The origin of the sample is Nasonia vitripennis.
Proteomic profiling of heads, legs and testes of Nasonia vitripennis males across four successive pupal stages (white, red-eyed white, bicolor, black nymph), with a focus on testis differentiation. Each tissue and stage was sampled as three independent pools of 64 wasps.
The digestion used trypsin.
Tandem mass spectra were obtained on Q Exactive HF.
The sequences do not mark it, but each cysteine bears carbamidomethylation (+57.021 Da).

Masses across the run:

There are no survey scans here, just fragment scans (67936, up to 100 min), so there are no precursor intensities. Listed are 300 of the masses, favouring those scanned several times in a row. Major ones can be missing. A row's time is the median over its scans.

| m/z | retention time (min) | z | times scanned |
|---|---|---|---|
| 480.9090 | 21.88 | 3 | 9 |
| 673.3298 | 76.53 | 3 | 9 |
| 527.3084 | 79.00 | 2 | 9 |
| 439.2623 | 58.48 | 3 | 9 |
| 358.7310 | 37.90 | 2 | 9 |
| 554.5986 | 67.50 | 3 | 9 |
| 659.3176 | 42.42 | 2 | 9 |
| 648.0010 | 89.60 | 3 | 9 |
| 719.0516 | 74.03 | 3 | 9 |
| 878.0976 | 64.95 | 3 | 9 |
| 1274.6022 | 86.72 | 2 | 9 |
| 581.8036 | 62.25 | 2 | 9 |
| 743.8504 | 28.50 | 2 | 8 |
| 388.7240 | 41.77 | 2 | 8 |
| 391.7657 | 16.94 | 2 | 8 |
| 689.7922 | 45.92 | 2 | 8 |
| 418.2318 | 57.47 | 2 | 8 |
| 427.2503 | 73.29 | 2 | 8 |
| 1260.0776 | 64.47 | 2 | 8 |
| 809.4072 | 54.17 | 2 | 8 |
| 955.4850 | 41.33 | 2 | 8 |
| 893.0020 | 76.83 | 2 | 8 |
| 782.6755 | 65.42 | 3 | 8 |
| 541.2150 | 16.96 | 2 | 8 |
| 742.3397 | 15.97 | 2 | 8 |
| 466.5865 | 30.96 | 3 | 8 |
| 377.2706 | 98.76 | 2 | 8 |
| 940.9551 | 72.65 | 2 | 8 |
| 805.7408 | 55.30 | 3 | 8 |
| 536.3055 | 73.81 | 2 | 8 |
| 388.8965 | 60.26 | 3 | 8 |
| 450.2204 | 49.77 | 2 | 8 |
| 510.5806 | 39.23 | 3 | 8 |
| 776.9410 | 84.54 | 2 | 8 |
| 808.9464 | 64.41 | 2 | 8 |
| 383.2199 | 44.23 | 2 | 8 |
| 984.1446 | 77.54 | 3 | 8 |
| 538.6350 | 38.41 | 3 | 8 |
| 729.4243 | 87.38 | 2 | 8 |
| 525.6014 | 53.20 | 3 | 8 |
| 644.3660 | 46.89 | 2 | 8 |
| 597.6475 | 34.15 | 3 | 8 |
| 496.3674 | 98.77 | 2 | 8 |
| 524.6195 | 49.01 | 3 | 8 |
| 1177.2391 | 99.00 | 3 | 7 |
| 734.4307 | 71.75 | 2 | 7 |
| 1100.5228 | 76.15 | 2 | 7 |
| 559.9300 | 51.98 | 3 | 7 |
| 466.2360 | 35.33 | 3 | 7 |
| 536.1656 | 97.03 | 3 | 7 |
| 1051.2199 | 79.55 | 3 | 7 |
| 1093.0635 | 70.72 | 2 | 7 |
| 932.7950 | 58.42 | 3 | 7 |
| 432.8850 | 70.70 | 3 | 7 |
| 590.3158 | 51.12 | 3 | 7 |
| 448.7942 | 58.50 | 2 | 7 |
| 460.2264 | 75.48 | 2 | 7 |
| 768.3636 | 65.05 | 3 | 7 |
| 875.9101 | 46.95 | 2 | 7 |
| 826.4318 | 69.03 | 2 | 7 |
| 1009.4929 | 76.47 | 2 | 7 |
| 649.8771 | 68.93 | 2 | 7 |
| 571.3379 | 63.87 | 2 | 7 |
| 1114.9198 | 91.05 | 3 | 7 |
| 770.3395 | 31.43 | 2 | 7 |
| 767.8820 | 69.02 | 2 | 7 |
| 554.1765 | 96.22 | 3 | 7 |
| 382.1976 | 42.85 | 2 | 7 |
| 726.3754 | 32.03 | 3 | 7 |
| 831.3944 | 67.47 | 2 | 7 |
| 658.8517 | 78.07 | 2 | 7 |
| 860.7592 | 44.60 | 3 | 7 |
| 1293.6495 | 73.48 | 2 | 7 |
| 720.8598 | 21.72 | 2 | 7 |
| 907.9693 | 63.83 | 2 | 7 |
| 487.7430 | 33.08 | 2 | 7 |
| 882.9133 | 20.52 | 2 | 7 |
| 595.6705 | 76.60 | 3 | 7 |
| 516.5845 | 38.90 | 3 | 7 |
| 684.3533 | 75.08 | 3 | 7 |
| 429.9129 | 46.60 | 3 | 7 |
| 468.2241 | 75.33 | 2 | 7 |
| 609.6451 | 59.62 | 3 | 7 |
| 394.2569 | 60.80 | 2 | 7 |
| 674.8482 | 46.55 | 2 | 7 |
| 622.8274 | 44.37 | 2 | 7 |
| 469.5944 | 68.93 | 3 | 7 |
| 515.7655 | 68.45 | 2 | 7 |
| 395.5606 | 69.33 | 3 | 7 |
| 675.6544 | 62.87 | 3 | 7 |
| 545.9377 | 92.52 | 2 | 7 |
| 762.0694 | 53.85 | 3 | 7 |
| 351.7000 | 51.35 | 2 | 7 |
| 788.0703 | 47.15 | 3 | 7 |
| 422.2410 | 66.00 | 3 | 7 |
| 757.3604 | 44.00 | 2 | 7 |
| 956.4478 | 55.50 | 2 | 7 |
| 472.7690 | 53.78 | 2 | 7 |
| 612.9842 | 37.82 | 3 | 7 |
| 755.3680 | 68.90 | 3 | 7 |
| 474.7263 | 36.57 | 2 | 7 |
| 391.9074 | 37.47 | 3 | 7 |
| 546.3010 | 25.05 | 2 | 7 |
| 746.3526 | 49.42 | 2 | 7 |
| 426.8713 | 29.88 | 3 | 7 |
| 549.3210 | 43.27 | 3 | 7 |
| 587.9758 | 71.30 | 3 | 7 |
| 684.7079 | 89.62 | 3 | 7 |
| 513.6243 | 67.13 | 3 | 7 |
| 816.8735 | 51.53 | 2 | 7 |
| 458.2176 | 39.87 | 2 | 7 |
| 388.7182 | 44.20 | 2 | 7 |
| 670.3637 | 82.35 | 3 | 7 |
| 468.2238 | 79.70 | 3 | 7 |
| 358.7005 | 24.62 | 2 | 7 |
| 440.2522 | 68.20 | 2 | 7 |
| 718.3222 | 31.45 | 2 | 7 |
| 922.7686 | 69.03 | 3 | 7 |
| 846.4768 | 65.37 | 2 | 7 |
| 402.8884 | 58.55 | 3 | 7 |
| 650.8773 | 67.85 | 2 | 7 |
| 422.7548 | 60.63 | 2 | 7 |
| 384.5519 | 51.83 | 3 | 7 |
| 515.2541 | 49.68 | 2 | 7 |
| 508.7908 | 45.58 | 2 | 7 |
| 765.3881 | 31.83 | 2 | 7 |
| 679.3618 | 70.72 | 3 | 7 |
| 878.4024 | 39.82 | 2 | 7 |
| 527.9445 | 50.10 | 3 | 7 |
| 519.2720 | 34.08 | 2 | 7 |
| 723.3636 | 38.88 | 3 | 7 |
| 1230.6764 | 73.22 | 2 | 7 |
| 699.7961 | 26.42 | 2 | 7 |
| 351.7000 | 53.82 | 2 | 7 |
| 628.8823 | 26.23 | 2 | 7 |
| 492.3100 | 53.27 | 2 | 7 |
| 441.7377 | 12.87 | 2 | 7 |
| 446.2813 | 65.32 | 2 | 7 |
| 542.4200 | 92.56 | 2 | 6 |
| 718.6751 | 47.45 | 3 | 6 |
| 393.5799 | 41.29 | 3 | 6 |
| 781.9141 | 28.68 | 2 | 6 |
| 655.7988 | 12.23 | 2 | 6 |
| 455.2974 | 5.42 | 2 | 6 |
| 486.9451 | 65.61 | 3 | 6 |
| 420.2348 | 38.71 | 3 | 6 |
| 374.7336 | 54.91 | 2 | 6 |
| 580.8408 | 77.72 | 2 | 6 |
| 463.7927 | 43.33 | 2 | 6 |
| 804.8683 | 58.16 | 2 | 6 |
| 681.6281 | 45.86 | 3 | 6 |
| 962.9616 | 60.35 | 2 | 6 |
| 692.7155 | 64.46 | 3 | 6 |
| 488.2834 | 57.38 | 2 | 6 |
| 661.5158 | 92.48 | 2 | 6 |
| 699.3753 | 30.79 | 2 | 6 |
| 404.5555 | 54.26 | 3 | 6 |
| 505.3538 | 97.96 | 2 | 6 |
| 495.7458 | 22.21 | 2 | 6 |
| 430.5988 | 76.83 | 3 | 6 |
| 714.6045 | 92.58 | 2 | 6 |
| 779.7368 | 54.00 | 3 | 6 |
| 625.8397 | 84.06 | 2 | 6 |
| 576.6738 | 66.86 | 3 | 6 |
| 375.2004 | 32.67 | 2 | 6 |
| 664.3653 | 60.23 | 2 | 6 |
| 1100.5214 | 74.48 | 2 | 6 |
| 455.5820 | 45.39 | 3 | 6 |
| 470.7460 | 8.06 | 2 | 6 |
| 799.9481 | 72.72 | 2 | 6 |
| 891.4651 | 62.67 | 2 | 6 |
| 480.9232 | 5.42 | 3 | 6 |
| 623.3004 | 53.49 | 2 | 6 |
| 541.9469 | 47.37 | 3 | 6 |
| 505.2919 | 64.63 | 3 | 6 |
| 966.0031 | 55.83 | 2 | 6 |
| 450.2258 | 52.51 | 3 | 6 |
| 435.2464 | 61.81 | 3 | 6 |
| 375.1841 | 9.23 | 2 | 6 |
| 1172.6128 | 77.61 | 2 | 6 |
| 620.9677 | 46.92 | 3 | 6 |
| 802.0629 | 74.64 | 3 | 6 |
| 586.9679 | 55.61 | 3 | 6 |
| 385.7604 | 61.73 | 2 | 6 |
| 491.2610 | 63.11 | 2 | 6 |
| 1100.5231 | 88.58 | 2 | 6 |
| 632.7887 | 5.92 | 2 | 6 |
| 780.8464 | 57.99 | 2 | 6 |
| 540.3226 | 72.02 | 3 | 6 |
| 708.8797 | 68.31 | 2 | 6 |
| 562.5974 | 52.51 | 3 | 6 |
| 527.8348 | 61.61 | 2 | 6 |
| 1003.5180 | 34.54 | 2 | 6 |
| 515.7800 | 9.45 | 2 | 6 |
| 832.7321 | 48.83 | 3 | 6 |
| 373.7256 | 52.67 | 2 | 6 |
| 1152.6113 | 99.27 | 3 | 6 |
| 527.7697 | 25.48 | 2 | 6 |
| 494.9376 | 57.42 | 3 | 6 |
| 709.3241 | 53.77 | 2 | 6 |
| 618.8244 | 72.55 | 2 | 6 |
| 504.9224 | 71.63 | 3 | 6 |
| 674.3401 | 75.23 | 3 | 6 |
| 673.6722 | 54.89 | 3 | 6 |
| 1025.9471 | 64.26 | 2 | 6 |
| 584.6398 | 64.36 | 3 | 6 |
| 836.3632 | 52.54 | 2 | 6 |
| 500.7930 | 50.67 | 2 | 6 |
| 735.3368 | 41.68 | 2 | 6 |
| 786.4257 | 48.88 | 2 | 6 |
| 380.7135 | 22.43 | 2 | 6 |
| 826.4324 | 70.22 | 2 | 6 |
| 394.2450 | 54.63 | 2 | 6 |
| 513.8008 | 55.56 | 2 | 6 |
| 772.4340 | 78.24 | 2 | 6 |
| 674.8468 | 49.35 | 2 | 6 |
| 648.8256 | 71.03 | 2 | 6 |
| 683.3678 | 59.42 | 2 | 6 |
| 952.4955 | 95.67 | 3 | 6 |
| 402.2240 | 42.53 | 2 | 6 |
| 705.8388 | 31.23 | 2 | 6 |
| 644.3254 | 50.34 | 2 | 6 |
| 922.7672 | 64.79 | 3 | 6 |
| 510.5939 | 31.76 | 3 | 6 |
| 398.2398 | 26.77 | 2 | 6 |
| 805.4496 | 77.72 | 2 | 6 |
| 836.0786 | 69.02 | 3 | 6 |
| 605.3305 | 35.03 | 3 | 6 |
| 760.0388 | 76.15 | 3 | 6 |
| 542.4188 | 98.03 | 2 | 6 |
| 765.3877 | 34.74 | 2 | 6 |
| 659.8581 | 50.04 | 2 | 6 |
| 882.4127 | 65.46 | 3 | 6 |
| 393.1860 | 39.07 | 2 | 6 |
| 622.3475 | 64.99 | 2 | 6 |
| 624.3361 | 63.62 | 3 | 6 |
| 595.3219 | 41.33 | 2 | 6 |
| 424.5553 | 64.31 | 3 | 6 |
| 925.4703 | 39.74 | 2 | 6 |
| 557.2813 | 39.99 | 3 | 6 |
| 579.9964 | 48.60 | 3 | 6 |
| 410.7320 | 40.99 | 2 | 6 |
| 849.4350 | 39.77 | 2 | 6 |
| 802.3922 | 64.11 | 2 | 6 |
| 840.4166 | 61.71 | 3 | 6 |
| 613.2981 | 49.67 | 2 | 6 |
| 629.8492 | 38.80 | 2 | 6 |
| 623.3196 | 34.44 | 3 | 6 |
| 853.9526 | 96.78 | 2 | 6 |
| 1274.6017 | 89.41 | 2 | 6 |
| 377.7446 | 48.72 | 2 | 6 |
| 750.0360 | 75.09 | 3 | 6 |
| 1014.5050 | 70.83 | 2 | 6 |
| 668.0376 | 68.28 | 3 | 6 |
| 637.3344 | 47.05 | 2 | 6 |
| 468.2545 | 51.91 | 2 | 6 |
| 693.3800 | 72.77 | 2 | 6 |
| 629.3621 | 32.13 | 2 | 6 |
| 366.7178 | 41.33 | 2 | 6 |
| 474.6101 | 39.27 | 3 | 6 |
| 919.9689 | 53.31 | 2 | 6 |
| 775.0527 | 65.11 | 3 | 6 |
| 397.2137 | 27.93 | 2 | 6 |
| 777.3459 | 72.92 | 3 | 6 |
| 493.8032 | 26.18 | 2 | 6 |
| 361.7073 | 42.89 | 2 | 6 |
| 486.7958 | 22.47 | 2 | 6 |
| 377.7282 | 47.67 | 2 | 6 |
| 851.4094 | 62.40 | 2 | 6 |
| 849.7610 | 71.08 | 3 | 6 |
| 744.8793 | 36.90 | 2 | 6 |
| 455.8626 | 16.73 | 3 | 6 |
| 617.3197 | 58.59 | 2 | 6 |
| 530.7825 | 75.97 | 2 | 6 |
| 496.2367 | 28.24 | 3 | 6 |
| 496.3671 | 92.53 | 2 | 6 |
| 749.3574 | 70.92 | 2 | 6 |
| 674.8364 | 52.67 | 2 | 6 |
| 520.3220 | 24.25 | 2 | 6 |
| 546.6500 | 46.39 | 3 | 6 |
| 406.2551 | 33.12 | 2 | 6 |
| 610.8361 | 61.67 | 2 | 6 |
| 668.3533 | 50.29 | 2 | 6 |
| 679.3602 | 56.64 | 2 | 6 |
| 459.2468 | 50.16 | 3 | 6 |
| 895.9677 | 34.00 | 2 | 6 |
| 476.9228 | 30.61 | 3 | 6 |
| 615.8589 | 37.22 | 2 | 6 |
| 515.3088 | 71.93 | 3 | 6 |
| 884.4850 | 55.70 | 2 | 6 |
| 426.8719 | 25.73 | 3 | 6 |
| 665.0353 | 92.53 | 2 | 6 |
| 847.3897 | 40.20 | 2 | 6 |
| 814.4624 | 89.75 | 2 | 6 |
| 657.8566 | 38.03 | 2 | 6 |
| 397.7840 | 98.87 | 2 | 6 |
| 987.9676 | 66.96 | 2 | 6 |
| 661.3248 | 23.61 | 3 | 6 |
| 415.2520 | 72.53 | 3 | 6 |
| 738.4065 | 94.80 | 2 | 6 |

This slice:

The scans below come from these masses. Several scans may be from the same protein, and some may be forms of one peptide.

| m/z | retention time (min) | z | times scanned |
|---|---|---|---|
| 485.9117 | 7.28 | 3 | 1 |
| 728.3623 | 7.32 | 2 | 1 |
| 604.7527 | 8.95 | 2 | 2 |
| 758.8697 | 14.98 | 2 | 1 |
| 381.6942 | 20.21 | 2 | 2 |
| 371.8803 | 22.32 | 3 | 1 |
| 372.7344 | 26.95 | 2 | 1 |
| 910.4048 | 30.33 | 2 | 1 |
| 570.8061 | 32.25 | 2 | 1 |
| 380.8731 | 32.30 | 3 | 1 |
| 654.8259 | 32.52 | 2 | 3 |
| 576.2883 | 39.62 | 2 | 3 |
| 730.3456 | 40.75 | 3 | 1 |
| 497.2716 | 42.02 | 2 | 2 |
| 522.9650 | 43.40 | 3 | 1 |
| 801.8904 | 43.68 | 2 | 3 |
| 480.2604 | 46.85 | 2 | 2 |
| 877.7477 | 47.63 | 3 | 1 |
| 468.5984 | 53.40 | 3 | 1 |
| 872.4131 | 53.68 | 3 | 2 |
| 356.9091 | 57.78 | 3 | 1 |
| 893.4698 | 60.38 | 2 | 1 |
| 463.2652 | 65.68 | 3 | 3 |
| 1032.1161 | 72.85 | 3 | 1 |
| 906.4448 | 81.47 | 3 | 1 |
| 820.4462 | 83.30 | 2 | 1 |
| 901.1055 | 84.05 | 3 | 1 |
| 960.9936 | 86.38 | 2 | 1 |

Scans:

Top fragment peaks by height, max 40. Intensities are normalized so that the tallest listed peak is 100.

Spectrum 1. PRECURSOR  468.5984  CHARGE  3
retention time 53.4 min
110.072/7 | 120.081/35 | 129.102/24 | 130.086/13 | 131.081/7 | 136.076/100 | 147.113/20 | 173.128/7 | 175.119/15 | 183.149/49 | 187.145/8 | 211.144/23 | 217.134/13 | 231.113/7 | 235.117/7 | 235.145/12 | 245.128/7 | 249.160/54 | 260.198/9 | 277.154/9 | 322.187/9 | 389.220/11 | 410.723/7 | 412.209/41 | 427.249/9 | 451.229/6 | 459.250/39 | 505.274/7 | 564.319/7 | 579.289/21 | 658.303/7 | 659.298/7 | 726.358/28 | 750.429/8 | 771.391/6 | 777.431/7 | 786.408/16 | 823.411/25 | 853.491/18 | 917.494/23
Candidate sequences:
  IYPLPHM[+15.9949]YIIK, 0.99
Protein: Succinate dehydrogenase [ubiquinone] iron-sulfur subunit, mitochondrial (A0A7M6URY8)
Ions assigned: imm(Y) (136.076), a2 (249.160), internal-PL-CO (183.149), y7(2+) (459.250), y1-H2O (129.102), y7 (917.494), internal-PL (211.144), y1 (147.113), y7-CH4SO (853.491), y1-NH3 (130.086), y7-CH4SO(2+) (427.249), y2 (260.198), b2 (277.154), y3(2+) (187.145), y9(2+) (564.319), internal-PHM[+15.9949]YI (658.303), imm(H) (110.072), y6(2+) (410.723), internal-PHM[+15.9949]YII (771.391)

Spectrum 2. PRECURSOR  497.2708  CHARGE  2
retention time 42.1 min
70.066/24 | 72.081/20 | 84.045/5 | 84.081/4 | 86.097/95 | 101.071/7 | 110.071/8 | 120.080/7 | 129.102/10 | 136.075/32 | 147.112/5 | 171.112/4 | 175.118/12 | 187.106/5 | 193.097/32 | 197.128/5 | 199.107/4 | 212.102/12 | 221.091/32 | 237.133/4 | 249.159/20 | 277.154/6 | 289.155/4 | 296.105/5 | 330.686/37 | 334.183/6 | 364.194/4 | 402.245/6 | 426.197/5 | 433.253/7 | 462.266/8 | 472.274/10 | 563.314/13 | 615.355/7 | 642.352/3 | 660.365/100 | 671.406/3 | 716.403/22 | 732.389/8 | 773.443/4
Candidate sequences:
  GYIPTSSLR, 0.99
Protein: EF-hand domain-containing protein (100118789, A0A7M7G977)
Ions assigned: y6 (660.365), imm(L/I) (86.097), y6(2+) (330.686), b2 (221.091), imm(Y) (136.075), a2 (193.097), imm(P) (70.066), internal-YI-CO (249.159), y5 (563.314), y1 (175.118), y4 (462.266), internal-YI (277.154), y7 (773.443), internal-PT (199.107), internal-PT-CO (171.112), y6-H2O (642.352)

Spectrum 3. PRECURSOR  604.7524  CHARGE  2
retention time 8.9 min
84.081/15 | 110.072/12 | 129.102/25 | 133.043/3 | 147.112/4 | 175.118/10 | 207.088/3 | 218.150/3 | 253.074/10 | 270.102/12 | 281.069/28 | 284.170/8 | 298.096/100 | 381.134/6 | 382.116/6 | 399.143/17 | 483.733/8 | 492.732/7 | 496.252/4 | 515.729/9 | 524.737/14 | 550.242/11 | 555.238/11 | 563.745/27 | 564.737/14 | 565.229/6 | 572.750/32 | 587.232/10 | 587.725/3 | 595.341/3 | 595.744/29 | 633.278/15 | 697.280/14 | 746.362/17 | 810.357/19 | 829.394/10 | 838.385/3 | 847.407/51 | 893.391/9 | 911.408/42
Candidate sequences:
  CHTIM[+15.9949]NCTR, 0.99
Protein: Succinate dehydrogenase [ubiquinone] iron-sulfur subunit, mitochondrial (A0A7M6URY8)
Ions assigned: b2 (298.096), y7-CH4SO (847.407), y7 (911.408), precursor-CH4SO(2+) (572.750), precursor-H2O(2+) (595.744), y6 (810.357), y6-CH4SO (746.362), b3 (399.143), y5-CH4SO (633.278), y8(2+) (524.737), y5 (697.280), imm(H) (110.072), a2 (270.102), y4 (550.242), y1 (175.118), y8-H2O(2+) (515.729), y7-H2O (893.391), b3-H2O (381.134), a1 (133.043)

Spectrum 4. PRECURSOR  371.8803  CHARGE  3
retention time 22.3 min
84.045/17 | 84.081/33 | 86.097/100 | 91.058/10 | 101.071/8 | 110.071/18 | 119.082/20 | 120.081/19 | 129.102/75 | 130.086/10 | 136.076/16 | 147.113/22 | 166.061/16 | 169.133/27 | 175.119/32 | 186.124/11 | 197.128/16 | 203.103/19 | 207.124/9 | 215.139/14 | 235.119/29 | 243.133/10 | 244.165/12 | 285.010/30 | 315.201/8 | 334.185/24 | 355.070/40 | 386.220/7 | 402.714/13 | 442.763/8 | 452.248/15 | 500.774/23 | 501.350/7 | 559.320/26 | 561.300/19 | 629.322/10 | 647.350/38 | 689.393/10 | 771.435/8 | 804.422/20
Candidate sequences:
  IPVDKGESLR, 0.99
Protein: Inositol 1,4,5-trisphosphate receptor (A0A7M7Q941)
Ions assigned: imm(L/I) (86.097), imm(K-NH3) (84.081), y1 (175.119), y9(3+) (334.185), y9(2+) (500.774), y7 (804.422), y5 (561.300), imm(E-H2O) (84.045), y8(2+) (452.248), y7(2+) (402.714), y6 (689.393)

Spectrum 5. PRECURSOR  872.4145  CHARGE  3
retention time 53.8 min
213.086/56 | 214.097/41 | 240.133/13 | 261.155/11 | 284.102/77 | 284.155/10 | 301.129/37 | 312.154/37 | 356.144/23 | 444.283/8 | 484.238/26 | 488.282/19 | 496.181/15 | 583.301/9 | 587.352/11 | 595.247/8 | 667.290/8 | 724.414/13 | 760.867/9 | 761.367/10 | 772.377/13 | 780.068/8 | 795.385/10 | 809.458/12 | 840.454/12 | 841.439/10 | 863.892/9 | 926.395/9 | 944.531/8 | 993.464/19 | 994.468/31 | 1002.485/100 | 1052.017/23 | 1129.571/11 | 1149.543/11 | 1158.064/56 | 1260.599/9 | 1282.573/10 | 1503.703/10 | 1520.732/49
Candidate sequences:
  WNPDVPEEKPYMQNYHVNLNK, 0.99
Protein: Succinate dehydrogenase [ubiquinone] iron-sulfur subunit, mitochondrial (A0A7M6URY8)
Ions assigned: y16(2+) (1002.485), b2-NH3 (284.102), internal-PD (213.086), y19(2+) (1158.064), y12 (1520.732), b2 (301.129), internal-PDV (312.154), internal-PEEK (484.238), internal-PEE (356.144), y17(2+) (1052.017), y4 (488.282), b4-NH3 (496.181), y6 (724.414), y19(3+) (772.377), y9 (1129.571), y19-NH3(2+) (1149.543), y5 (587.352), y2 (261.155), y12(2+) iso1 (761.367), y12-NH3 (1503.703), y10 (1260.599), y12(2+) (760.867), b5-NH3 (595.247), internal-PDVPEE (667.290)

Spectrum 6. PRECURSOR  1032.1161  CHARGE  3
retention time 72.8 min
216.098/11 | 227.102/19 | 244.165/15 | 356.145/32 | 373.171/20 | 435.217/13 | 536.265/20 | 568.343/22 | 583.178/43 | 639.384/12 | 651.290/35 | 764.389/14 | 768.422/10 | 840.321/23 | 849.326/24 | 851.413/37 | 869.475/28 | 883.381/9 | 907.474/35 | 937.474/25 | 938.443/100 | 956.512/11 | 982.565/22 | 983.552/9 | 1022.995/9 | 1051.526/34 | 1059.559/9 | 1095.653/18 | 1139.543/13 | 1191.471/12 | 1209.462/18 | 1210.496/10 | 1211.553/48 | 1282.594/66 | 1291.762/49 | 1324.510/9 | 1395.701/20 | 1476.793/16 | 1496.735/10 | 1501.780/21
Candidate sequences:
  EGICGSCAM[+15.9949]NIDGTNTLACISSIDTSSNK with an M+2 precursor, 0.85
  something else, 0.15
Protein: Succinate dehydrogenase [ubiquinone] iron-sulfur subunit, mitochondrial (A0A7M6URY8)
Ions assigned: y9 (938.443), y12 (1282.594), y11 (1211.553), y8 (851.413), y6 (651.290), y10 (1051.526), y5 (536.265), y13 (1395.701), b11 (1209.462), y7 (764.389), y4 (435.217), b11-H2O (1191.471), internal-TN (216.098), y14 (1496.735), b12 (1324.510)

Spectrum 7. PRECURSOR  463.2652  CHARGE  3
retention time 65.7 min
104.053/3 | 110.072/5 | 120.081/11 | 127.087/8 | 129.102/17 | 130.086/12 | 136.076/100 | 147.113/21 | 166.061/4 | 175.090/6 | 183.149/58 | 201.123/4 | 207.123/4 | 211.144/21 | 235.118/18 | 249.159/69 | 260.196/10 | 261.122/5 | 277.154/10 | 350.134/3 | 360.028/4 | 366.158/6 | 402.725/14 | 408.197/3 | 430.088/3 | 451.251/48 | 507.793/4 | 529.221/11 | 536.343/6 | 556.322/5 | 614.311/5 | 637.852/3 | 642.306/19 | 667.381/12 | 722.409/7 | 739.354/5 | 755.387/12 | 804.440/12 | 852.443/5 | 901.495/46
Relative to scan 1, this peptide measures about 16.00 Da lighter. The peaks in common include scan 1's b2, y1 and y2. Shifted by that mass, divided by the ion's charge: scan 1's y6(2+) to 402.725, y7 to 901.495, y7(2+) to 451.251, y9(2+) to 556.322.
Candidate sequences:
  IYPLPHMYIIK, 0.99
Protein: Succinate dehydrogenase [ubiquinone] iron-sulfur subunit, mitochondrial (A0A7M6URY8)
Ions assigned: imm(Y) (136.076), a2 (249.159), internal-PL-CO (183.149), y7(2+) (451.251), y7 (901.495), y1 (147.113), internal-PL (211.144), internal-PHMYI (642.306), internal-PH (235.118), y1-H2O (129.102), y6(2+) (402.725), y5 (667.381), internal-PHMYII (755.387), y1-NH3 (130.086), y6 (804.440), internal-PHMY (529.221), b2 (277.154), y2 (260.196), y4 (536.343), internal-PHM (366.158), b7 (852.443), internal-PLPHMY (739.354), internal-YP (261.122), y9(2+) (556.322), imm(H) (110.072), internal-PH-CO (207.123), y8(2+) (507.793), imm(M) (104.053), y10(2+) (637.852), internal-MYI (408.197)

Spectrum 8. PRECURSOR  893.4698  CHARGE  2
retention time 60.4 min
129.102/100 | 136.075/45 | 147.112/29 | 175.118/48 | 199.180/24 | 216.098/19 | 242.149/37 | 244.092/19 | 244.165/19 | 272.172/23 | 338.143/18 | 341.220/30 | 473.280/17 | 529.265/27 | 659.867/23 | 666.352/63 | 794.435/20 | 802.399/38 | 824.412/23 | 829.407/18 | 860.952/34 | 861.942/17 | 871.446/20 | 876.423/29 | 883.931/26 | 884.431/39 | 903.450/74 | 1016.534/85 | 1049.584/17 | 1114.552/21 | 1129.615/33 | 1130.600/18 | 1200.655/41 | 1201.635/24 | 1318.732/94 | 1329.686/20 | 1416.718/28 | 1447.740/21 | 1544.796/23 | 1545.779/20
Candidate sequences:
  LQQSEAILTAEEGQLR, 0.99
Protein: Mitotic spindle assembly checkpoint protein MAD1 (A0A7M7Q9J7)
Ions assigned: y9 (1016.534), y8 (903.450), y1 (175.118), y11 (1200.655), y7 (802.399), b2 (242.149), y10 (1129.615), y13 (1416.718), y14 (1544.796), y12 (1329.686), y4 (473.280)

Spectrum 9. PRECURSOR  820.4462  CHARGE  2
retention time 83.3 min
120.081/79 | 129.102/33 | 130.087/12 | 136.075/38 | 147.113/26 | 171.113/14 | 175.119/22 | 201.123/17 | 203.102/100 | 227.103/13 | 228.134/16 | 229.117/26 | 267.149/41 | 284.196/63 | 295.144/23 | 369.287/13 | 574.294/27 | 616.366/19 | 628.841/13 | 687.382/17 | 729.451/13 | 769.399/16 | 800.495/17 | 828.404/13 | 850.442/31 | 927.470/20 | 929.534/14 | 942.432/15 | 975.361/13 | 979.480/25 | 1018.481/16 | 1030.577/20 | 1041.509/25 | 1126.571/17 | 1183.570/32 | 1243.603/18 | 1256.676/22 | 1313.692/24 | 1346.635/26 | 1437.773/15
Candidate sequences:
  LGLLNSASAFLHNVPS, 0.90
Protein: Inositol 1,4,5-trisphosphate receptor (A0A7M7Q941)
Ions assigned: y2 (203.102), imm(F) (120.081), b3 (284.196), y12 (1243.603), b14 (1437.773), b2 (171.113)

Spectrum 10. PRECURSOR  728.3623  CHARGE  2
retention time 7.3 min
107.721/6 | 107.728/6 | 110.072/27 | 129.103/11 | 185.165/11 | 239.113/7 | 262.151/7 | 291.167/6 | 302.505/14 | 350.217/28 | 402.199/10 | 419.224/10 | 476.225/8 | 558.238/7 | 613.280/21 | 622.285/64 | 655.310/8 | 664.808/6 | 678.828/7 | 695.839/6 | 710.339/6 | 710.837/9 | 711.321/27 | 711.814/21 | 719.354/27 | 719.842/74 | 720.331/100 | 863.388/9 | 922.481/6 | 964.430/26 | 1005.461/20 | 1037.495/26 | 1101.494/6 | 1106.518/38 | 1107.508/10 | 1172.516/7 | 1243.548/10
Candidate sequences:
  VLHTAERDDQGSK, 0.99
Protein: Inositol 1,4,5-trisphosphate receptor (A0A7M7Q941)
Ions assigned: precursor-NH3(2+) (719.842), y11(2+) (622.285), y10 (1106.518), b3 (350.217), imm(H) (110.072), precursor-H2O(2+) (719.354), b9 (1037.495), y11-H2O(2+) (613.280), y9 (1005.461), y1-H2O (129.103), a2 (185.165), y4 (419.224), y4-NH3 (402.199), y11 (1243.548), b12(2+) (655.310), y12(2+) (678.828), internal-HT (239.113), b8 (922.481), y3 (291.167)

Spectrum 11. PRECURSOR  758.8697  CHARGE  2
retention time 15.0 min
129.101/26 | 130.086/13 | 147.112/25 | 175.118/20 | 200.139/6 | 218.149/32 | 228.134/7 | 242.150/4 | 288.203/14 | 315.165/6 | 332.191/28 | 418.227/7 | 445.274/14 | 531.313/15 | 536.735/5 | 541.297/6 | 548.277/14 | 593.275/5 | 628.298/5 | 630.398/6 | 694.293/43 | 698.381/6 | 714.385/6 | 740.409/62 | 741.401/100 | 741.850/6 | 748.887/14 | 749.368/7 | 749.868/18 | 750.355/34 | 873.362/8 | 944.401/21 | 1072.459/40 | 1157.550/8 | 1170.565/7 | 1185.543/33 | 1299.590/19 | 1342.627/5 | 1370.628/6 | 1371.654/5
Candidate sequences:
  AGSGAERDEAQLNAK, 0.90
Protein: Inositol 1,4,5-trisphosphate receptor (A0A7M7Q941)
Ions assigned: b11 (1072.459), precursor-NH3(2+) (750.355), b12 (1185.543), y2 (218.149), y3 (332.191), y1-H2O (129.101), y1 (147.112), b10 (944.401), b13 (1299.590), precursor-H2O(2+) (749.868), y4 (445.274), y1-NH3 (130.086), b9 (873.362), a12 (1157.550), internal-LN (228.134), y3-NH3 (315.165), b14 (1370.628), y2-H2O (200.139), a14 (1342.627), b11(2+) (536.735), b12(2+) (593.275), y13-NH3 (1371.654), internal-QL (242.150)

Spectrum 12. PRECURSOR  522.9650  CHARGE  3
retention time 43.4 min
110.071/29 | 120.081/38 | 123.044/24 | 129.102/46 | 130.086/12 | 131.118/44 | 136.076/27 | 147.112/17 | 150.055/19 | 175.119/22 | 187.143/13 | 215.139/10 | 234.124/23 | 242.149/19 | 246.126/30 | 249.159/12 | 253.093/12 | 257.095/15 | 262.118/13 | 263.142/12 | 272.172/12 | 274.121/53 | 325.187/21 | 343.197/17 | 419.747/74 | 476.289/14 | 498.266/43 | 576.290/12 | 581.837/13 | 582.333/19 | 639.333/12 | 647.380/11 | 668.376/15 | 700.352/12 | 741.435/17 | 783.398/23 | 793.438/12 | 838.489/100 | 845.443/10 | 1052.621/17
Candidate sequences:
  LCIQTLPGGQVKPR, 0.99
Protein: Inositol 1,4,5-trisphosphate receptor (A0A7M7Q941)
Ions assigned: y8 (838.489), y8(2+) (419.747), b2 (274.121), a2 (246.126), y1 (175.119), internal-LPGG (325.187), y11-NH3(2+) (582.333), internal-IQ (242.149), internal-IQT (343.197), y7 (741.435), y10 (1052.621), y9(2+) (476.289), internal-TL-CO (187.143), y11-H2O(2+) (581.837), y2 (272.172), y12(2+) (647.380), internal-TL (215.139)

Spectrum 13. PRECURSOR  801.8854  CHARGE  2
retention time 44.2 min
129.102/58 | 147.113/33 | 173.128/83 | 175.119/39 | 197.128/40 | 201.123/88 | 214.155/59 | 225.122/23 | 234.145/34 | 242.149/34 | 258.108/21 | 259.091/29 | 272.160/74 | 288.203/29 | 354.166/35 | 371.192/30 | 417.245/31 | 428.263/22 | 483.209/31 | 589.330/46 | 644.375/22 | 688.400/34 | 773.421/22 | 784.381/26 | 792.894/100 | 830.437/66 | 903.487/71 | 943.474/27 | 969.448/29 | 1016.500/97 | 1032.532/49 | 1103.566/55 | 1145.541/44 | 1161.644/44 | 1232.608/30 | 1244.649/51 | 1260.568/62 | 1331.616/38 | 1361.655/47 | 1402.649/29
Candidate sequences:
  SLAADEGEGEQVELR, 0.99
Protein: Inositol 1,4,5-trisphosphate receptor (A0A7M7Q941)
Ions assigned: y9 (1016.500), b2 (201.123), a2 (173.128), b3 (272.160), y7 (830.437), y11 (1260.568), y10 (1145.541), y1 (175.119), y12 (1331.616), y3 (417.245), y13 (1402.649), y2 (288.203), y5 (644.375), y6 (773.421), internal-EQ (258.108)
Likely co-fragmented peptide: QLEEAESQVNQLSK, charge 2, m/z 801.90; its peaks: y1 (147.113), y2 (234.145), b2 (242.149), b3 (371.192), y5 (589.330), y6 (688.400), y8 (903.487), y9 (1032.532), y10 (1103.566), y11 (1232.608), y12 (1361.655)

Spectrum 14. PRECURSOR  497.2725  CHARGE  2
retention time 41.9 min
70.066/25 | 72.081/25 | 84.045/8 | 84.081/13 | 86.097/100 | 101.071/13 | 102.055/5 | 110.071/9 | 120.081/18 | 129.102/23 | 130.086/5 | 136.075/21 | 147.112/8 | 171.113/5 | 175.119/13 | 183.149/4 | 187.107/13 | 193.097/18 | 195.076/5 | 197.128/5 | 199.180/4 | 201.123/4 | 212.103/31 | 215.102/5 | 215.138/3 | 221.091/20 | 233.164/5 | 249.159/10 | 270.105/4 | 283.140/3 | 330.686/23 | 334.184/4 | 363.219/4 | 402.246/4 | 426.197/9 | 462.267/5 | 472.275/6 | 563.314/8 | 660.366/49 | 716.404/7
Same precursor as scan 2 and at about the same time. The peaks in common include that scan's b2, y1, y4, y5, y6 and y6(2+).
Candidate sequences:
  GYIPTSSLR, 0.99
Protein: EF-hand domain-containing protein (100118789, A0A7M7G977)
Ions assigned: imm(L/I) (86.097), y6 (660.366), imm(P) (70.066), y6(2+) (330.686), imm(Y) (136.075), b2 (221.091), a2 (193.097), y1 (175.119), y5 (563.314), y4 (462.267), internal-SL (201.123)

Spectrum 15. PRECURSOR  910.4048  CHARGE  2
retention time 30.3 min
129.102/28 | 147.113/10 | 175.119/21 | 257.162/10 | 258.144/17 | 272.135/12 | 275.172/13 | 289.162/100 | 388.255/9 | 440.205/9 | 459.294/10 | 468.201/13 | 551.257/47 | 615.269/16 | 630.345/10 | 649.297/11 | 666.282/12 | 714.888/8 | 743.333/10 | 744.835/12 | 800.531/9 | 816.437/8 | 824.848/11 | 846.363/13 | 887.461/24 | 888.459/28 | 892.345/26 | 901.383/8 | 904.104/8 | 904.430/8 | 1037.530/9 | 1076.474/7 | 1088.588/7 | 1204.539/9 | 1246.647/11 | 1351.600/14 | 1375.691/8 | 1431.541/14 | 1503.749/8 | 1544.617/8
Candidate sequences:
  VACHFQEEDDEALQK with an M+1 precursor, 0.99
Protein: EF-hand domain-containing protein (100118789, A0A7M7G977)
Ions assigned: y1-H2O (129.102), y2-NH3 (258.144), b5 (615.269), b12 (1431.541), y11 (1351.600), b4 (468.201), y2 (275.172), y12(2+) (744.835), y13(2+) (824.848), y1 (147.113), y4 (459.294), b6 (743.333), y2-H2O (257.162), y3 (388.255), a4 (440.205), y10 (1204.539), b13 (1544.617), precursor-NH3(2+) (901.383), y9 (1076.474)

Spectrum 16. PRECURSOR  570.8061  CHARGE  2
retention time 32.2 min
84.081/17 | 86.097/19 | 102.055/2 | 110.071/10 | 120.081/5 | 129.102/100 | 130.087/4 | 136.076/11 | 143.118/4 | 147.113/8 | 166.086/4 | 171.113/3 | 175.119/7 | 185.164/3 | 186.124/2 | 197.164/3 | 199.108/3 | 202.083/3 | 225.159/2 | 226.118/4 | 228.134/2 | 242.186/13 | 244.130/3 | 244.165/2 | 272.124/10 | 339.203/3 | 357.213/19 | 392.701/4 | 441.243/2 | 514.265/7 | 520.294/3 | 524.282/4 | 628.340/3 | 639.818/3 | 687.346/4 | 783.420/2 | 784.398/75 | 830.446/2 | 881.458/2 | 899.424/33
Candidate sequences:
  LKDPYSVYR, 0.99
Protein: Succinate dehydrogenase [ubiquinone] iron-sulfur subunit, mitochondrial (A0A7M6URY8)
Ions assigned: y6 (784.398), y7 (899.424), imm(L/I) (86.097), b3 (357.213), imm(K-NH3) (84.081), b2 (242.186), imm(Y) (136.076), y8(2+) (514.265), y1 (175.119), y4 (524.282), y5 (687.346), y6(2+) (392.701), b3-H2O (339.203), internal-KD (244.130), b2-NH3 (225.159)

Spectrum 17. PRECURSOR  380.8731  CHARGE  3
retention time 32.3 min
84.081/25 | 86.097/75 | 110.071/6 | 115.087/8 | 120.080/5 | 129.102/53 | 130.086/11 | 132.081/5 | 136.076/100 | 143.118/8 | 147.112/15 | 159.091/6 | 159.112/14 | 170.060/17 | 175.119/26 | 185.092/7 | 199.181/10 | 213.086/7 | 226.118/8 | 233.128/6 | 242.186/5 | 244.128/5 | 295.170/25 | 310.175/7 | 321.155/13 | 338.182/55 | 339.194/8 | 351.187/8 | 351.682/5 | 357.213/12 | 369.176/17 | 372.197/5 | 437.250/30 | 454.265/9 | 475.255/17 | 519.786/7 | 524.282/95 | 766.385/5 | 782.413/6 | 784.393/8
Same neutral mass as scan 16, at another charge and at about the same time. Shared peaks include that scan's b2, b3, y1, y4 and y6.
Candidate sequences:
  LKDPYSVYR, 0.99
Protein: Succinate dehydrogenase [ubiquinone] iron-sulfur subunit, mitochondrial (A0A7M6URY8)
Ions assigned: imm(Y) (136.076), y4 (524.282), imm(L/I) (86.097), y2 (338.182), y3 (437.250), y1 (175.119), imm(K-NH3) (84.081), y2-NH3 (321.155), b3 (357.213), b4 (454.265), y6 (784.393), internal-DP-CO (185.092), internal-DP (213.086), y6-H2O (766.385), internal-KD (244.128), b2 (242.186)

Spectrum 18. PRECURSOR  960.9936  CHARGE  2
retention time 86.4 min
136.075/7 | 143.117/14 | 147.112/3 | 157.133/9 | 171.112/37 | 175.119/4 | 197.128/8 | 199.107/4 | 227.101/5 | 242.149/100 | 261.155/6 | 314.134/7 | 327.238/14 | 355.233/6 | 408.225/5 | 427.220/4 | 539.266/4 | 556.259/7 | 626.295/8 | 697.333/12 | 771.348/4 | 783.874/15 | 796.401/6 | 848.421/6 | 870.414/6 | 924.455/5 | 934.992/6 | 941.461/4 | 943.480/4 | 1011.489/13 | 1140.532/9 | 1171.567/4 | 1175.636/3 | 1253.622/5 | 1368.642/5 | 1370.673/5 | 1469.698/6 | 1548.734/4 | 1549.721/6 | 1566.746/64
Candidate sequences:
  GIAIPTDLESQVASMFNK, 0.99
Protein: Inositol 1,4,5-trisphosphate receptor (A0A7M7Q941)
Ions assigned: b3 (242.149), y14 (1566.746), b2 (171.112), y14(2+) (783.874), a2 (143.117), a4 (327.238), y9 (1011.489), y6 (697.333), y10 (1140.532), y5 (626.295), internal-PTD (314.134), internal-PTDLE (556.259), y7 (796.401), b4 (355.233), y2 (261.155), y14-NH3 (1549.721), y13 (1469.698), y3 (408.225), y11 (1253.622), y12 (1368.642), y8 (924.455), y14-H2O (1548.734), internal-PT (199.107), internal-IPTD (427.220), y4 (539.266), y1 (147.112)

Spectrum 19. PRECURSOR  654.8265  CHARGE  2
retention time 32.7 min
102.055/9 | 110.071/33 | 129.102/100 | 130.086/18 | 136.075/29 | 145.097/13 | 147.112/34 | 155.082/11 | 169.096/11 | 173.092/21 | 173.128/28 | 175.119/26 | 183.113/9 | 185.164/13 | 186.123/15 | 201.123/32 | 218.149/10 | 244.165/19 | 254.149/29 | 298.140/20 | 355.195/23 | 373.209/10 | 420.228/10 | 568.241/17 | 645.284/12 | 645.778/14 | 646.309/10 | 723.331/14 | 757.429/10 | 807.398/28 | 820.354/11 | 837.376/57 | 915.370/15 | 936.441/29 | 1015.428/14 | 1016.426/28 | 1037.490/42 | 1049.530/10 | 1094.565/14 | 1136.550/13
Candidate sequences:
  ATVTVNTSDMAAK, 0.99
Protein: Inositol 1,4,5-trisphosphate receptor (A0A7M7Q941)
Ions assigned: y1-H2O (129.102), y8 (837.376), y10 (1037.490), y1 (147.112), y2-NH3 (201.123), y9 (936.441), b3-H2O (254.149), b4-H2O (355.195), b2 (173.092), a3 (244.165), y1-NH3 (130.086), y7 (723.331), y11 (1136.550), a2 (145.097), b2-H2O (155.082), y8-NH3 (820.354), b4 (373.209), y2 (218.149), y4 (420.228), precursor-NH3(2+) (646.309)

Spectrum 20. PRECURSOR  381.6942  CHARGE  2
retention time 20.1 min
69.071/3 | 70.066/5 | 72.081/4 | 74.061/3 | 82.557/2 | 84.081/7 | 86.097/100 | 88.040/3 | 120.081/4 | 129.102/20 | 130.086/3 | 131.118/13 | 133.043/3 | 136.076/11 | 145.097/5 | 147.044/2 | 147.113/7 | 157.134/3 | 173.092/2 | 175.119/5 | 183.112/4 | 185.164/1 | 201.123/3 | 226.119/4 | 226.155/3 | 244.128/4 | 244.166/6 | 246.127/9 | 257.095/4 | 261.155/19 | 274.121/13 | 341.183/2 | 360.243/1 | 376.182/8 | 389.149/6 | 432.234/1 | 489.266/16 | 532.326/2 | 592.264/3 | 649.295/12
Candidate sequences: unassigned

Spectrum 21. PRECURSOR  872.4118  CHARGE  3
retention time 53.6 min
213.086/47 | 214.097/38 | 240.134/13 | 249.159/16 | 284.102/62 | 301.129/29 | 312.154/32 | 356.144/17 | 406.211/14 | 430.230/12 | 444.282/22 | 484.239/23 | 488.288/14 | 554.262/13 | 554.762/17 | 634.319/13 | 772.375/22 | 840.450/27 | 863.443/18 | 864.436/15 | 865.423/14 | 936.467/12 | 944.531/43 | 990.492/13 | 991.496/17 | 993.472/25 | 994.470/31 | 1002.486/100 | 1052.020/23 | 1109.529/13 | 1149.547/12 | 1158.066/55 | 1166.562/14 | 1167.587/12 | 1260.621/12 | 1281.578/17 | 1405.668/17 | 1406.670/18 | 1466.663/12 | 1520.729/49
Same precursor as scan 5 and at about the same time. The peaks in common include scan 5's b2, y4, y10, y12, y16(2+), y17(2+), y19(2+) and y19(3+).
Candidate sequences:
  WNPDVPEEKPYMQNYHVNLNK, 0.90
Protein: Succinate dehydrogenase [ubiquinone] iron-sulfur subunit, mitochondrial (A0A7M6URY8)
Ions assigned: y16(2+) (1002.486), b2-NH3 (284.102), y19(2+) (1158.066), y12 (1520.729), internal-PD (213.086), internal-PDV (312.154), b2 (301.129), y16-H2O(2+) (993.472), y17(2+) (1052.020), internal-PEEK (484.239), y19(3+) (772.375), y11-NH3 (1406.670), internal-PEE (356.144), y4 (488.288), y18(2+) (1109.529), y10 (1260.621), y19-NH3(2+) (1149.547)

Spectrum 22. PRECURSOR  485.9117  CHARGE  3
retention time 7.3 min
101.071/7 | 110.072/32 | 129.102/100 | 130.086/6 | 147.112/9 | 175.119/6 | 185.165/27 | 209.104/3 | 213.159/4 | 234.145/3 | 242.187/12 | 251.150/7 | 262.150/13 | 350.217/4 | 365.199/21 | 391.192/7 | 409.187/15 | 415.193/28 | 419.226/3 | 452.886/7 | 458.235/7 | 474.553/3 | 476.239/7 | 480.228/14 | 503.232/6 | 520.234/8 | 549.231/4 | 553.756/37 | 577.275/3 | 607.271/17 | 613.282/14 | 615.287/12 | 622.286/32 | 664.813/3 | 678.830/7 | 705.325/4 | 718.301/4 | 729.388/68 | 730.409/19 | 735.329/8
Same neutral mass as scan 10, at another charge and at about the same time. Recurring here: scan 10's b3, y4, y11(2+) and y12(2+).
Candidate sequences:
  VLHTAERDDQGSK, 0.99
Protein: Inositol 1,4,5-trisphosphate receptor (A0A7M7Q941)
Ions assigned: y1-H2O (129.102), y10(2+) (553.756), y11(2+) (622.286), imm(H) (110.072), y11(3+) (415.193), a2 (185.165), precursor-NH3(3+) (480.228), y11-H2O(2+) (613.282), y1 (147.112), y12(2+) (678.830), imm(Q) (101.071), internal-TAER (458.235), y12(3+) (452.886), y1-NH3 (130.086), y9(2+) (503.232), b2 (213.159), b3 (350.217), y4 (419.226), y2 (234.145)
Likely co-fragmented peptide: QGVAHTQQSEESR, charge 3, m/z 486.23; its peaks: y1 (175.119), y2 (262.150), y3 (391.192), y4 (520.234), y5 (607.271), y6 (735.329)

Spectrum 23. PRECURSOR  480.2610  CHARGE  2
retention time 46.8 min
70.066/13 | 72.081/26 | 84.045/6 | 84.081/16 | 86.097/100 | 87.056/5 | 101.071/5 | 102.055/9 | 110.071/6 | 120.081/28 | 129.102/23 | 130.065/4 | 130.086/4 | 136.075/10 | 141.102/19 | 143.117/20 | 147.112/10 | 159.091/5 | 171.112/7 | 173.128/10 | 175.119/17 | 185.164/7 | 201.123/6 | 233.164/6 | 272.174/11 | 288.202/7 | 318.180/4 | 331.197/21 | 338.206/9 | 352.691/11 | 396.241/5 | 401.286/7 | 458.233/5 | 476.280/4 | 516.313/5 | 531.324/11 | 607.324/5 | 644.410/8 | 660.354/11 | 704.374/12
Candidate sequences:
  LWSEIPSK, 0.90
Protein: Inositol 1,4,5-trisphosphate receptor (A0A7M7Q941)
Ions assigned: imm(L/I) (86.097), y1-H2O (129.102), y3 (331.197), imm(K-NH3) (84.081), imm(P) (70.066), y6 (660.354), a2 (272.174), y1 (147.112), imm(E) (102.055), imm(E-H2O) (84.045), imm(W) (159.091), y1-NH3 (130.086)

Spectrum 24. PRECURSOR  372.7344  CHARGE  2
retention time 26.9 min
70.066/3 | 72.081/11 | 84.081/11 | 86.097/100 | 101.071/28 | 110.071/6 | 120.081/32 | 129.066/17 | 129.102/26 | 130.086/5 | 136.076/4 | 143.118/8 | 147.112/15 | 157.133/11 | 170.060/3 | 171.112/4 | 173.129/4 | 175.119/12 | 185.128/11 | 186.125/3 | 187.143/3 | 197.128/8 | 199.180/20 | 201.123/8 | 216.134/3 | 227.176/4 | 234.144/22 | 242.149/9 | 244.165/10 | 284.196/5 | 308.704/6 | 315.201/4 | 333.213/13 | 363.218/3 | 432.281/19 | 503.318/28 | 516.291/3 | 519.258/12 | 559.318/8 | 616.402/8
Candidate sequences:
  GALAVVSK, 0.99
Protein: Dolichyl-diphosphooligosaccharide--protein glycosyltransferase subunit DAD1 (100115214, A0A7M7G568)
Ions assigned: imm(L/I) (86.097), a2 (101.071), y5 (503.318), y1-H2O (129.102), y2 (234.144), y4 (432.281), b2 (129.066), y1 (147.112), y3 (333.213), internal-AL-CO (157.133), internal-AL (185.128), imm(K-NH3) (84.081), imm(V) (72.081), b3 (242.149), y6 (616.402), internal-AV-CO (143.118), y6(2+) (308.704), y1-NH3 (130.086), internal-LAV (284.196), internal-AV (171.112), y3-H2O (315.201), y2-H2O (216.134)

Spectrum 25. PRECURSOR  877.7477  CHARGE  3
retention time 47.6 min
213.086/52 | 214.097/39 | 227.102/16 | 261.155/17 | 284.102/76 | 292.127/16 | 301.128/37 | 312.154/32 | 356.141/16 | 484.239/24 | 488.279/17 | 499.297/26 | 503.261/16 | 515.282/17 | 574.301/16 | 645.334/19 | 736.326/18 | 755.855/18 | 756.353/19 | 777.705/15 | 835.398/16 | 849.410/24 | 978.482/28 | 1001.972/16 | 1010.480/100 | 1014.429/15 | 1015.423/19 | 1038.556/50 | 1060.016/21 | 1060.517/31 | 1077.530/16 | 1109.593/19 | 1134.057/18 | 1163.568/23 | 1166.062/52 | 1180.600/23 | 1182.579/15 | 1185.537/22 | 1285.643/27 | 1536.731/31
Compared with scan 5, this peptide measures about 16.00 Da heavier. The peaks in common include that scan's b2, y2 and y4. Shifted by that mass, divided by the ion's charge: that scan's y12 to 1536.731, y16(2+) to 1010.480, y17(2+) to 1060.016, y19(2+) to 1166.062, y19(3+) to 777.705.
Candidate sequences:
  WNPDVPEEKPYM[+15.9949]QNYHVNLNK, 0.90
Protein: Succinate dehydrogenase [ubiquinone] iron-sulfur subunit, mitochondrial (A0A7M6URY8)
Ions assigned: y16(2+) (1010.480), b2-NH3 (284.102), y19(2+) (1166.062), b2 (301.128), internal-PDV (312.154), y17(2+) iso1 (1060.517), y12 (1536.731), y16-CH4SO(2+) (978.482), internal-PEEK (484.239), y17(2+) (1060.016), y19-CH4SO(2+) (1134.057), y2 (261.155), y4 (488.279), internal-PEE (356.141), y16-NH3(2+) (1001.972), y19(3+) (777.705), b16-NH3(2+) (1014.429)
Likely co-fragmented peptide: FAAAAAAAAPAAAAAAPAAEK, charge 2, m/z 877.46; its peaks: b6 (503.261), y5 (515.282), b8 (645.334), y12 (1038.556), y13 (1109.593)

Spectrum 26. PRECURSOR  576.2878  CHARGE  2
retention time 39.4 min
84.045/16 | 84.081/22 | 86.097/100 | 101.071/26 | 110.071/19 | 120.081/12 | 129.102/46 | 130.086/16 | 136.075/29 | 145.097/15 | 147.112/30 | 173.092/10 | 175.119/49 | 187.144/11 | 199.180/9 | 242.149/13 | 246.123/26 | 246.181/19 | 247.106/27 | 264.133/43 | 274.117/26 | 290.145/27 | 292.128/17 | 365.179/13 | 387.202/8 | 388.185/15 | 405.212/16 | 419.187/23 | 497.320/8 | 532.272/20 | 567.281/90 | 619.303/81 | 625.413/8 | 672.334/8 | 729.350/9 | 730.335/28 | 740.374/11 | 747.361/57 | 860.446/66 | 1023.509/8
Candidate sequences:
  QYLQSIEDR, 0.99
Protein: Succinate dehydrogenase [ubiquinone] iron-sulfur subunit, mitochondrial (A0A7M6URY8)
Ions assigned: imm(L/I) (86.097), precursor-H2O(2+) (567.281), y5 (619.303), y7 (860.446), y6 (747.361), y1 (175.119), a2 (264.133), imm(Y) (136.075), y6-NH3 (730.335), y2 (290.145), a1 (101.071), b2-H2O (274.117), y3 (419.187), y4 (532.272), b2 (292.128), b3 (405.212), imm(E-H2O) (84.045), b3-NH3 (388.185), internal-LQ (242.149), y6-H2O(2+) (365.179), y6-H2O (729.350), y8 (1023.509), b3-H2O (387.202)

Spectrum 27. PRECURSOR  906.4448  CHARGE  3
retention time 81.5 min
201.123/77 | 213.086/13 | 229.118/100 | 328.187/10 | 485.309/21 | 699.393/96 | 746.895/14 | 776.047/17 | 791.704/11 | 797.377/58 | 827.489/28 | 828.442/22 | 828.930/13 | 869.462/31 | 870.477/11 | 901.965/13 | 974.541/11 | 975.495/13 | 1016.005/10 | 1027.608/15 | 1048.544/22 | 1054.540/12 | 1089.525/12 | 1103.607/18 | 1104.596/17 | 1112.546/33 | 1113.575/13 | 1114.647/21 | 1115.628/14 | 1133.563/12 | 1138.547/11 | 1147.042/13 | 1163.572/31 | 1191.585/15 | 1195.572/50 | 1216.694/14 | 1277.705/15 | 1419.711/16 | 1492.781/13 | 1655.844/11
Candidate sequences:
  DLVPDM[+15.9949]NNFYSQYSSIKPWLQR, 0.90
Protein: Succinate dehydrogenase [ubiquinone] iron-sulfur subunit, mitochondrial (A0A7M6URY8)
Ions assigned: b2 (229.118), y5 (699.393), a2 (201.123), y19(3+) (797.377), y19(2+) (1195.572), y19-CH4SO(2+) (1163.572), y6 (827.489), y13(2+) (828.442), y9 (1114.647), y8 (1027.608), y10 (1277.705), y12(2+) (746.895), y18(2+) (1147.042), y12 (1492.781), y14(2+) (901.965), internal-PD (213.086), y17(2+) (1089.525), y13 (1655.844), y18-NH3(2+) (1138.547), y16(2+) (1016.005), b3 (328.187)

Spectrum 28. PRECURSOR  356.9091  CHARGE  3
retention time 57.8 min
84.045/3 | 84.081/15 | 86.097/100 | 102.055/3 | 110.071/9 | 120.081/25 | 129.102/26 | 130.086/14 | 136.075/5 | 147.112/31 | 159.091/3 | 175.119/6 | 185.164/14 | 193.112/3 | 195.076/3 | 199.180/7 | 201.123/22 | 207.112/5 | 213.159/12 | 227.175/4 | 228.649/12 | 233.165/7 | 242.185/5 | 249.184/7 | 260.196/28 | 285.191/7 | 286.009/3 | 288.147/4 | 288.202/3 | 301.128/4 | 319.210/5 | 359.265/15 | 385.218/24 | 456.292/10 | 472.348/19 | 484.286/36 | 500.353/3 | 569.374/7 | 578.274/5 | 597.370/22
Candidate sequences:
  LRDVLLVLK, 0.99
Protein: Cullin-5 (A0A7M7Q9J5)
Ions assigned: imm(L/I) (86.097), b4 (484.286), y1 (147.112), y2 (260.196), y1-H2O (129.102), b3 (385.218), b5 (597.370), y4 (472.348), y3 (359.265), imm(K-NH3) (84.081), internal-VL-CO (185.164), y1-NH3 (130.086), internal-VL (213.159), a4 (456.292), internal-LL-CO (199.180), a5 (569.374), y2-H2O (242.185), internal-LL (227.175), b3(2+) (193.112)

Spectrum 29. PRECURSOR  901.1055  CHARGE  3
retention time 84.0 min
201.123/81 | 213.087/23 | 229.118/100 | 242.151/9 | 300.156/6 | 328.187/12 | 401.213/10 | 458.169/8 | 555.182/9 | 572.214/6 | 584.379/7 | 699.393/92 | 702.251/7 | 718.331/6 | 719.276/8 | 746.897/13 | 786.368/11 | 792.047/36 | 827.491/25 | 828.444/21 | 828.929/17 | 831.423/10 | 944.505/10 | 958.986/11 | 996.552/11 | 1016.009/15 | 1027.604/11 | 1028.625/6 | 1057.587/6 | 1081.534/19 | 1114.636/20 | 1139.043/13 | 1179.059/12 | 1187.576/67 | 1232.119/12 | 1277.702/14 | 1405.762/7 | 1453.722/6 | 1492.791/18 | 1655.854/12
Compared with scan 27, the neutral mass is about 16.02 Da lighter. The peaks in common include scan 27's y6, y8, y9, y10, y12, y12(2+), y13 and y16(2+). Shifted by that mass, divided by the ion's charge: that scan's y17(2+) to 1081.534, y18(2+) to 1139.043, y19(2+) to 1187.576, y19(3+) to 792.047.
Candidate sequences:
  DLVPDMNNFYSQYSSIKPWLQR, 0.99
Protein: Succinate dehydrogenase [ubiquinone] iron-sulfur subunit, mitochondrial (A0A7M6URY8)
Ions assigned: b2 (229.118), y5 (699.393), a2 (201.123), y19(2+) (1187.576), y19(3+) (792.047), y6 (827.491), internal-PD (213.087), y9 (1114.636), y17(2+) (1081.534), y12 (1492.791), y16(2+) (1016.009), y10 (1277.702), y18(2+) (1139.043), y12(2+) (746.897), y19-NH3(2+) (1179.059), y13 (1655.854), b3 (328.187), y8 (1027.604), y15(2+) (958.986), internal-LQ (242.151), internal-PDMN (458.169), y11 (1405.762), internal-PDMNN (572.214)

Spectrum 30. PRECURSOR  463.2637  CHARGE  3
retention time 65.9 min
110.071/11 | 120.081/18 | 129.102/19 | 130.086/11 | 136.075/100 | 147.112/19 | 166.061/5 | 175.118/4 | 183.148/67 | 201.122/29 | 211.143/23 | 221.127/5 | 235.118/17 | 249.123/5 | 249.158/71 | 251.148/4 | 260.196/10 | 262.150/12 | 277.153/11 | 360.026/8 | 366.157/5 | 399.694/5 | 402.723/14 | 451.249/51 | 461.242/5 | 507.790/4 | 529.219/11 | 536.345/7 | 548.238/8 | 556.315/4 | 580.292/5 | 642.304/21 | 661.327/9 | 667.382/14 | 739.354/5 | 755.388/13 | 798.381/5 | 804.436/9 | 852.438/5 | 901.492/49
The same precursor as scan 7 and at about the same time. Recurring here: that scan's y4, y5, y6, y6(2+), y7, y7(2+), y8(2+) and y9(2+).
Candidate sequences:
  IYPLPHMYIIK, 0.99
Protein: Succinate dehydrogenase [ubiquinone] iron-sulfur subunit, mitochondrial (A0A7M6URY8)
Ions assigned: imm(Y) (136.075), a2 (249.158), internal-PL-CO (183.148), y7(2+) (451.249), y7 (901.492), internal-PL (211.143), internal-PHMYI (642.304), y1-H2O (129.102), y1 (147.112), internal-PH (235.118), y6(2+) (402.723), y5 (667.382), internal-PHMYII (755.388), y1-NH3 (130.086), imm(H) (110.071), b2 (277.153), internal-PHMY (529.219), y2 (260.196), y6 (804.436), y4 (536.345), internal-PLPHMY (739.354), b7 (852.438), internal-PHM (366.157), y9(2+) (556.315), y8(2+) (507.790)

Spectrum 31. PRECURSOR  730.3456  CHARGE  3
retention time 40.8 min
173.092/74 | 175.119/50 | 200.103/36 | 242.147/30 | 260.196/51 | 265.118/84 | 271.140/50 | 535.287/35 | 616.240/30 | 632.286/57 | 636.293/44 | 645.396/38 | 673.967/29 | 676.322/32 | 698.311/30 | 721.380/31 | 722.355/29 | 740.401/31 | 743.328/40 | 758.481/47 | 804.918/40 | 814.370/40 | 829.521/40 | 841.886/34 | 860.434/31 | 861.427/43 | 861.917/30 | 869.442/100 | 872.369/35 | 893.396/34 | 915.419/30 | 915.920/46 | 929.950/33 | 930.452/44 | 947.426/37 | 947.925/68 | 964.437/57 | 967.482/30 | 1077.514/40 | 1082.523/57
Candidate sequences:
  VACHFQEEDDEALQKELK, 0.99
Protein: EF-hand domain-containing protein (100118789, A0A7M7G977)
Ions assigned: y2 (260.196), y6 (758.481), y15(2+) iso1 (930.452), y14(2+) (861.427), y7 (829.521), b6 (743.328), y5 (645.396), b7 (872.369), y15(2+) (929.950), b10(2+) (616.240)

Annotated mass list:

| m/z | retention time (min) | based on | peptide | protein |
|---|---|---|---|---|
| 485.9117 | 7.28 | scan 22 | VLHTAERDDQGSK | Inositol 1,4,5-trisphosphate receptor (A0A7M7Q941) |
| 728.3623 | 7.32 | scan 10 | VLHTAERDDQGSK | Inositol 1,4,5-trisphosphate receptor (A0A7M7Q941) |
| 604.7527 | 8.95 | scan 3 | CHTIM[+15.9949]NCTR | Succinate dehydrogenase [ubiquinone] iron-sulfur subunit, mitochondrial (A0A7M6URY8) |
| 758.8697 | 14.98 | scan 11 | AGSGAERDEAQLNAK | Inositol 1,4,5-trisphosphate receptor (A0A7M7Q941) |
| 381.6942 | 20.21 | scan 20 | unassigned | - |
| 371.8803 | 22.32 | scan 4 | IPVDKGESLR | Inositol 1,4,5-trisphosphate receptor (A0A7M7Q941) |
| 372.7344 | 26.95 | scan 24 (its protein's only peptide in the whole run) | GALAVVSK | Dolichyl-diphosphooligosaccharide--protein glycosyltransferase subunit DAD1 (A0A7M7G568) (rests on one peptide) |
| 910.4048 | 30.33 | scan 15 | VACHFQEEDDEALQK with an M+1 precursor | EF-hand domain-containing protein (A0A7M7G977) |
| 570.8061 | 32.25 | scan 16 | LKDPYSVYR | Succinate dehydrogenase [ubiquinone] iron-sulfur subunit, mitochondrial (A0A7M6URY8) |
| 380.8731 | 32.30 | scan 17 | LKDPYSVYR | Succinate dehydrogenase [ubiquinone] iron-sulfur subunit, mitochondrial (A0A7M6URY8) |
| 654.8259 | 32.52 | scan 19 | ATVTVNTSDMAAK | Inositol 1,4,5-trisphosphate receptor (A0A7M7Q941) |
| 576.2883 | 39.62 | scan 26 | QYLQSIEDR | Succinate dehydrogenase [ubiquinone] iron-sulfur subunit, mitochondrial (A0A7M6URY8) |
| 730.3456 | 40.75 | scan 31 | VACHFQEEDDEALQKELK | EF-hand domain-containing protein (A0A7M7G977) |
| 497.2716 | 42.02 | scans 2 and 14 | GYIPTSSLR | EF-hand domain-containing protein (A0A7M7G977) |
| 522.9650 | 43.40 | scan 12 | LCIQTLPGGQVKPR | Inositol 1,4,5-trisphosphate receptor (A0A7M7Q941) |
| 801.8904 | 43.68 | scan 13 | SLAADEGEGEQVELR | Inositol 1,4,5-trisphosphate receptor (A0A7M7Q941) |
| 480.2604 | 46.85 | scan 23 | LWSEIPSK | Inositol 1,4,5-trisphosphate receptor (A0A7M7Q941) |
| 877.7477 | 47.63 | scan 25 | WNPDVPEEKPYM[+15.9949]QNYHVNLNK | Succinate dehydrogenase [ubiquinone] iron-sulfur subunit, mitochondrial (A0A7M6URY8) |
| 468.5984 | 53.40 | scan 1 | IYPLPHM[+15.9949]YIIK | Succinate dehydrogenase [ubiquinone] iron-sulfur subunit, mitochondrial (A0A7M6URY8) |
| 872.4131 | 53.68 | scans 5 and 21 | WNPDVPEEKPYMQNYHVNLNK | Succinate dehydrogenase [ubiquinone] iron-sulfur subunit, mitochondrial (A0A7M6URY8) |
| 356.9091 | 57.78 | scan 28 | LRDVLLVLK | Cullin-5 (A0A7M7Q9J5) |
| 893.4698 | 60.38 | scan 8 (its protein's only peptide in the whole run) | LQQSEAILTAEEGQLR | Mitotic spindle assembly checkpoint protein MAD1 (A0A7M7Q9J7) (rests on one peptide) |
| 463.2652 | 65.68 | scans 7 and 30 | IYPLPHMYIIK | Succinate dehydrogenase [ubiquinone] iron-sulfur subunit, mitochondrial (A0A7M6URY8) |
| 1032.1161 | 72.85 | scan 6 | EGICGSCAM[+15.9949]NIDGTNTLACISSIDTSSNK with an M+2 precursor | Succinate dehydrogenase [ubiquinone] iron-sulfur subunit, mitochondrial (A0A7M6URY8) |
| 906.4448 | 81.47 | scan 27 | DLVPDM[+15.9949]NNFYSQYSSIKPWLQR | Succinate dehydrogenase [ubiquinone] iron-sulfur subunit, mitochondrial (A0A7M6URY8) |
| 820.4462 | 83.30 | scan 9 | LGLLNSASAFLHNVPS | Inositol 1,4,5-trisphosphate receptor (A0A7M7Q941) |
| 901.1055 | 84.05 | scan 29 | DLVPDMNNFYSQYSSIKPWLQR | Succinate dehydrogenase [ubiquinone] iron-sulfur subunit, mitochondrial (A0A7M6URY8) |
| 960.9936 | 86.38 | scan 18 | GIAIPTDLESQVASMFNK | Inositol 1,4,5-trisphosphate receptor (A0A7M7Q941) |

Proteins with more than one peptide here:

- Scans 1, 3, 5, 6, 7, 16, 17, 21, 25, 26, 27, 29 and 30: 7 peptides of Succinate dehydrogenase [ubiquinone] iron-sulfur subunit, mitochondrial (A0A7M6URY8). These scans cover residues 44-64, 92-120, 124-156, 166-174 and 231-248 of its 276 residues.
- Scans 2, 14, 15 and 31: 3 peptides of EF-hand domain-containing protein (100118789, A0A7M7G977). These scans cover residues 68-85 and 97-105 of its 147 residues.
- Scans 4, 9, 10, 11, 12, 13, 18, 19, 22 and 23: 9 peptides of Inositol 1,4,5-trisphosphate receptor (A0A7M7Q941). These scans cover residues 807-814, 1204-1217, 1598-1615, 1849-1858, 1985-1997, 2080-2094, 2367-2379, 2822-2836 and 2873-2888 of its 2888 residues.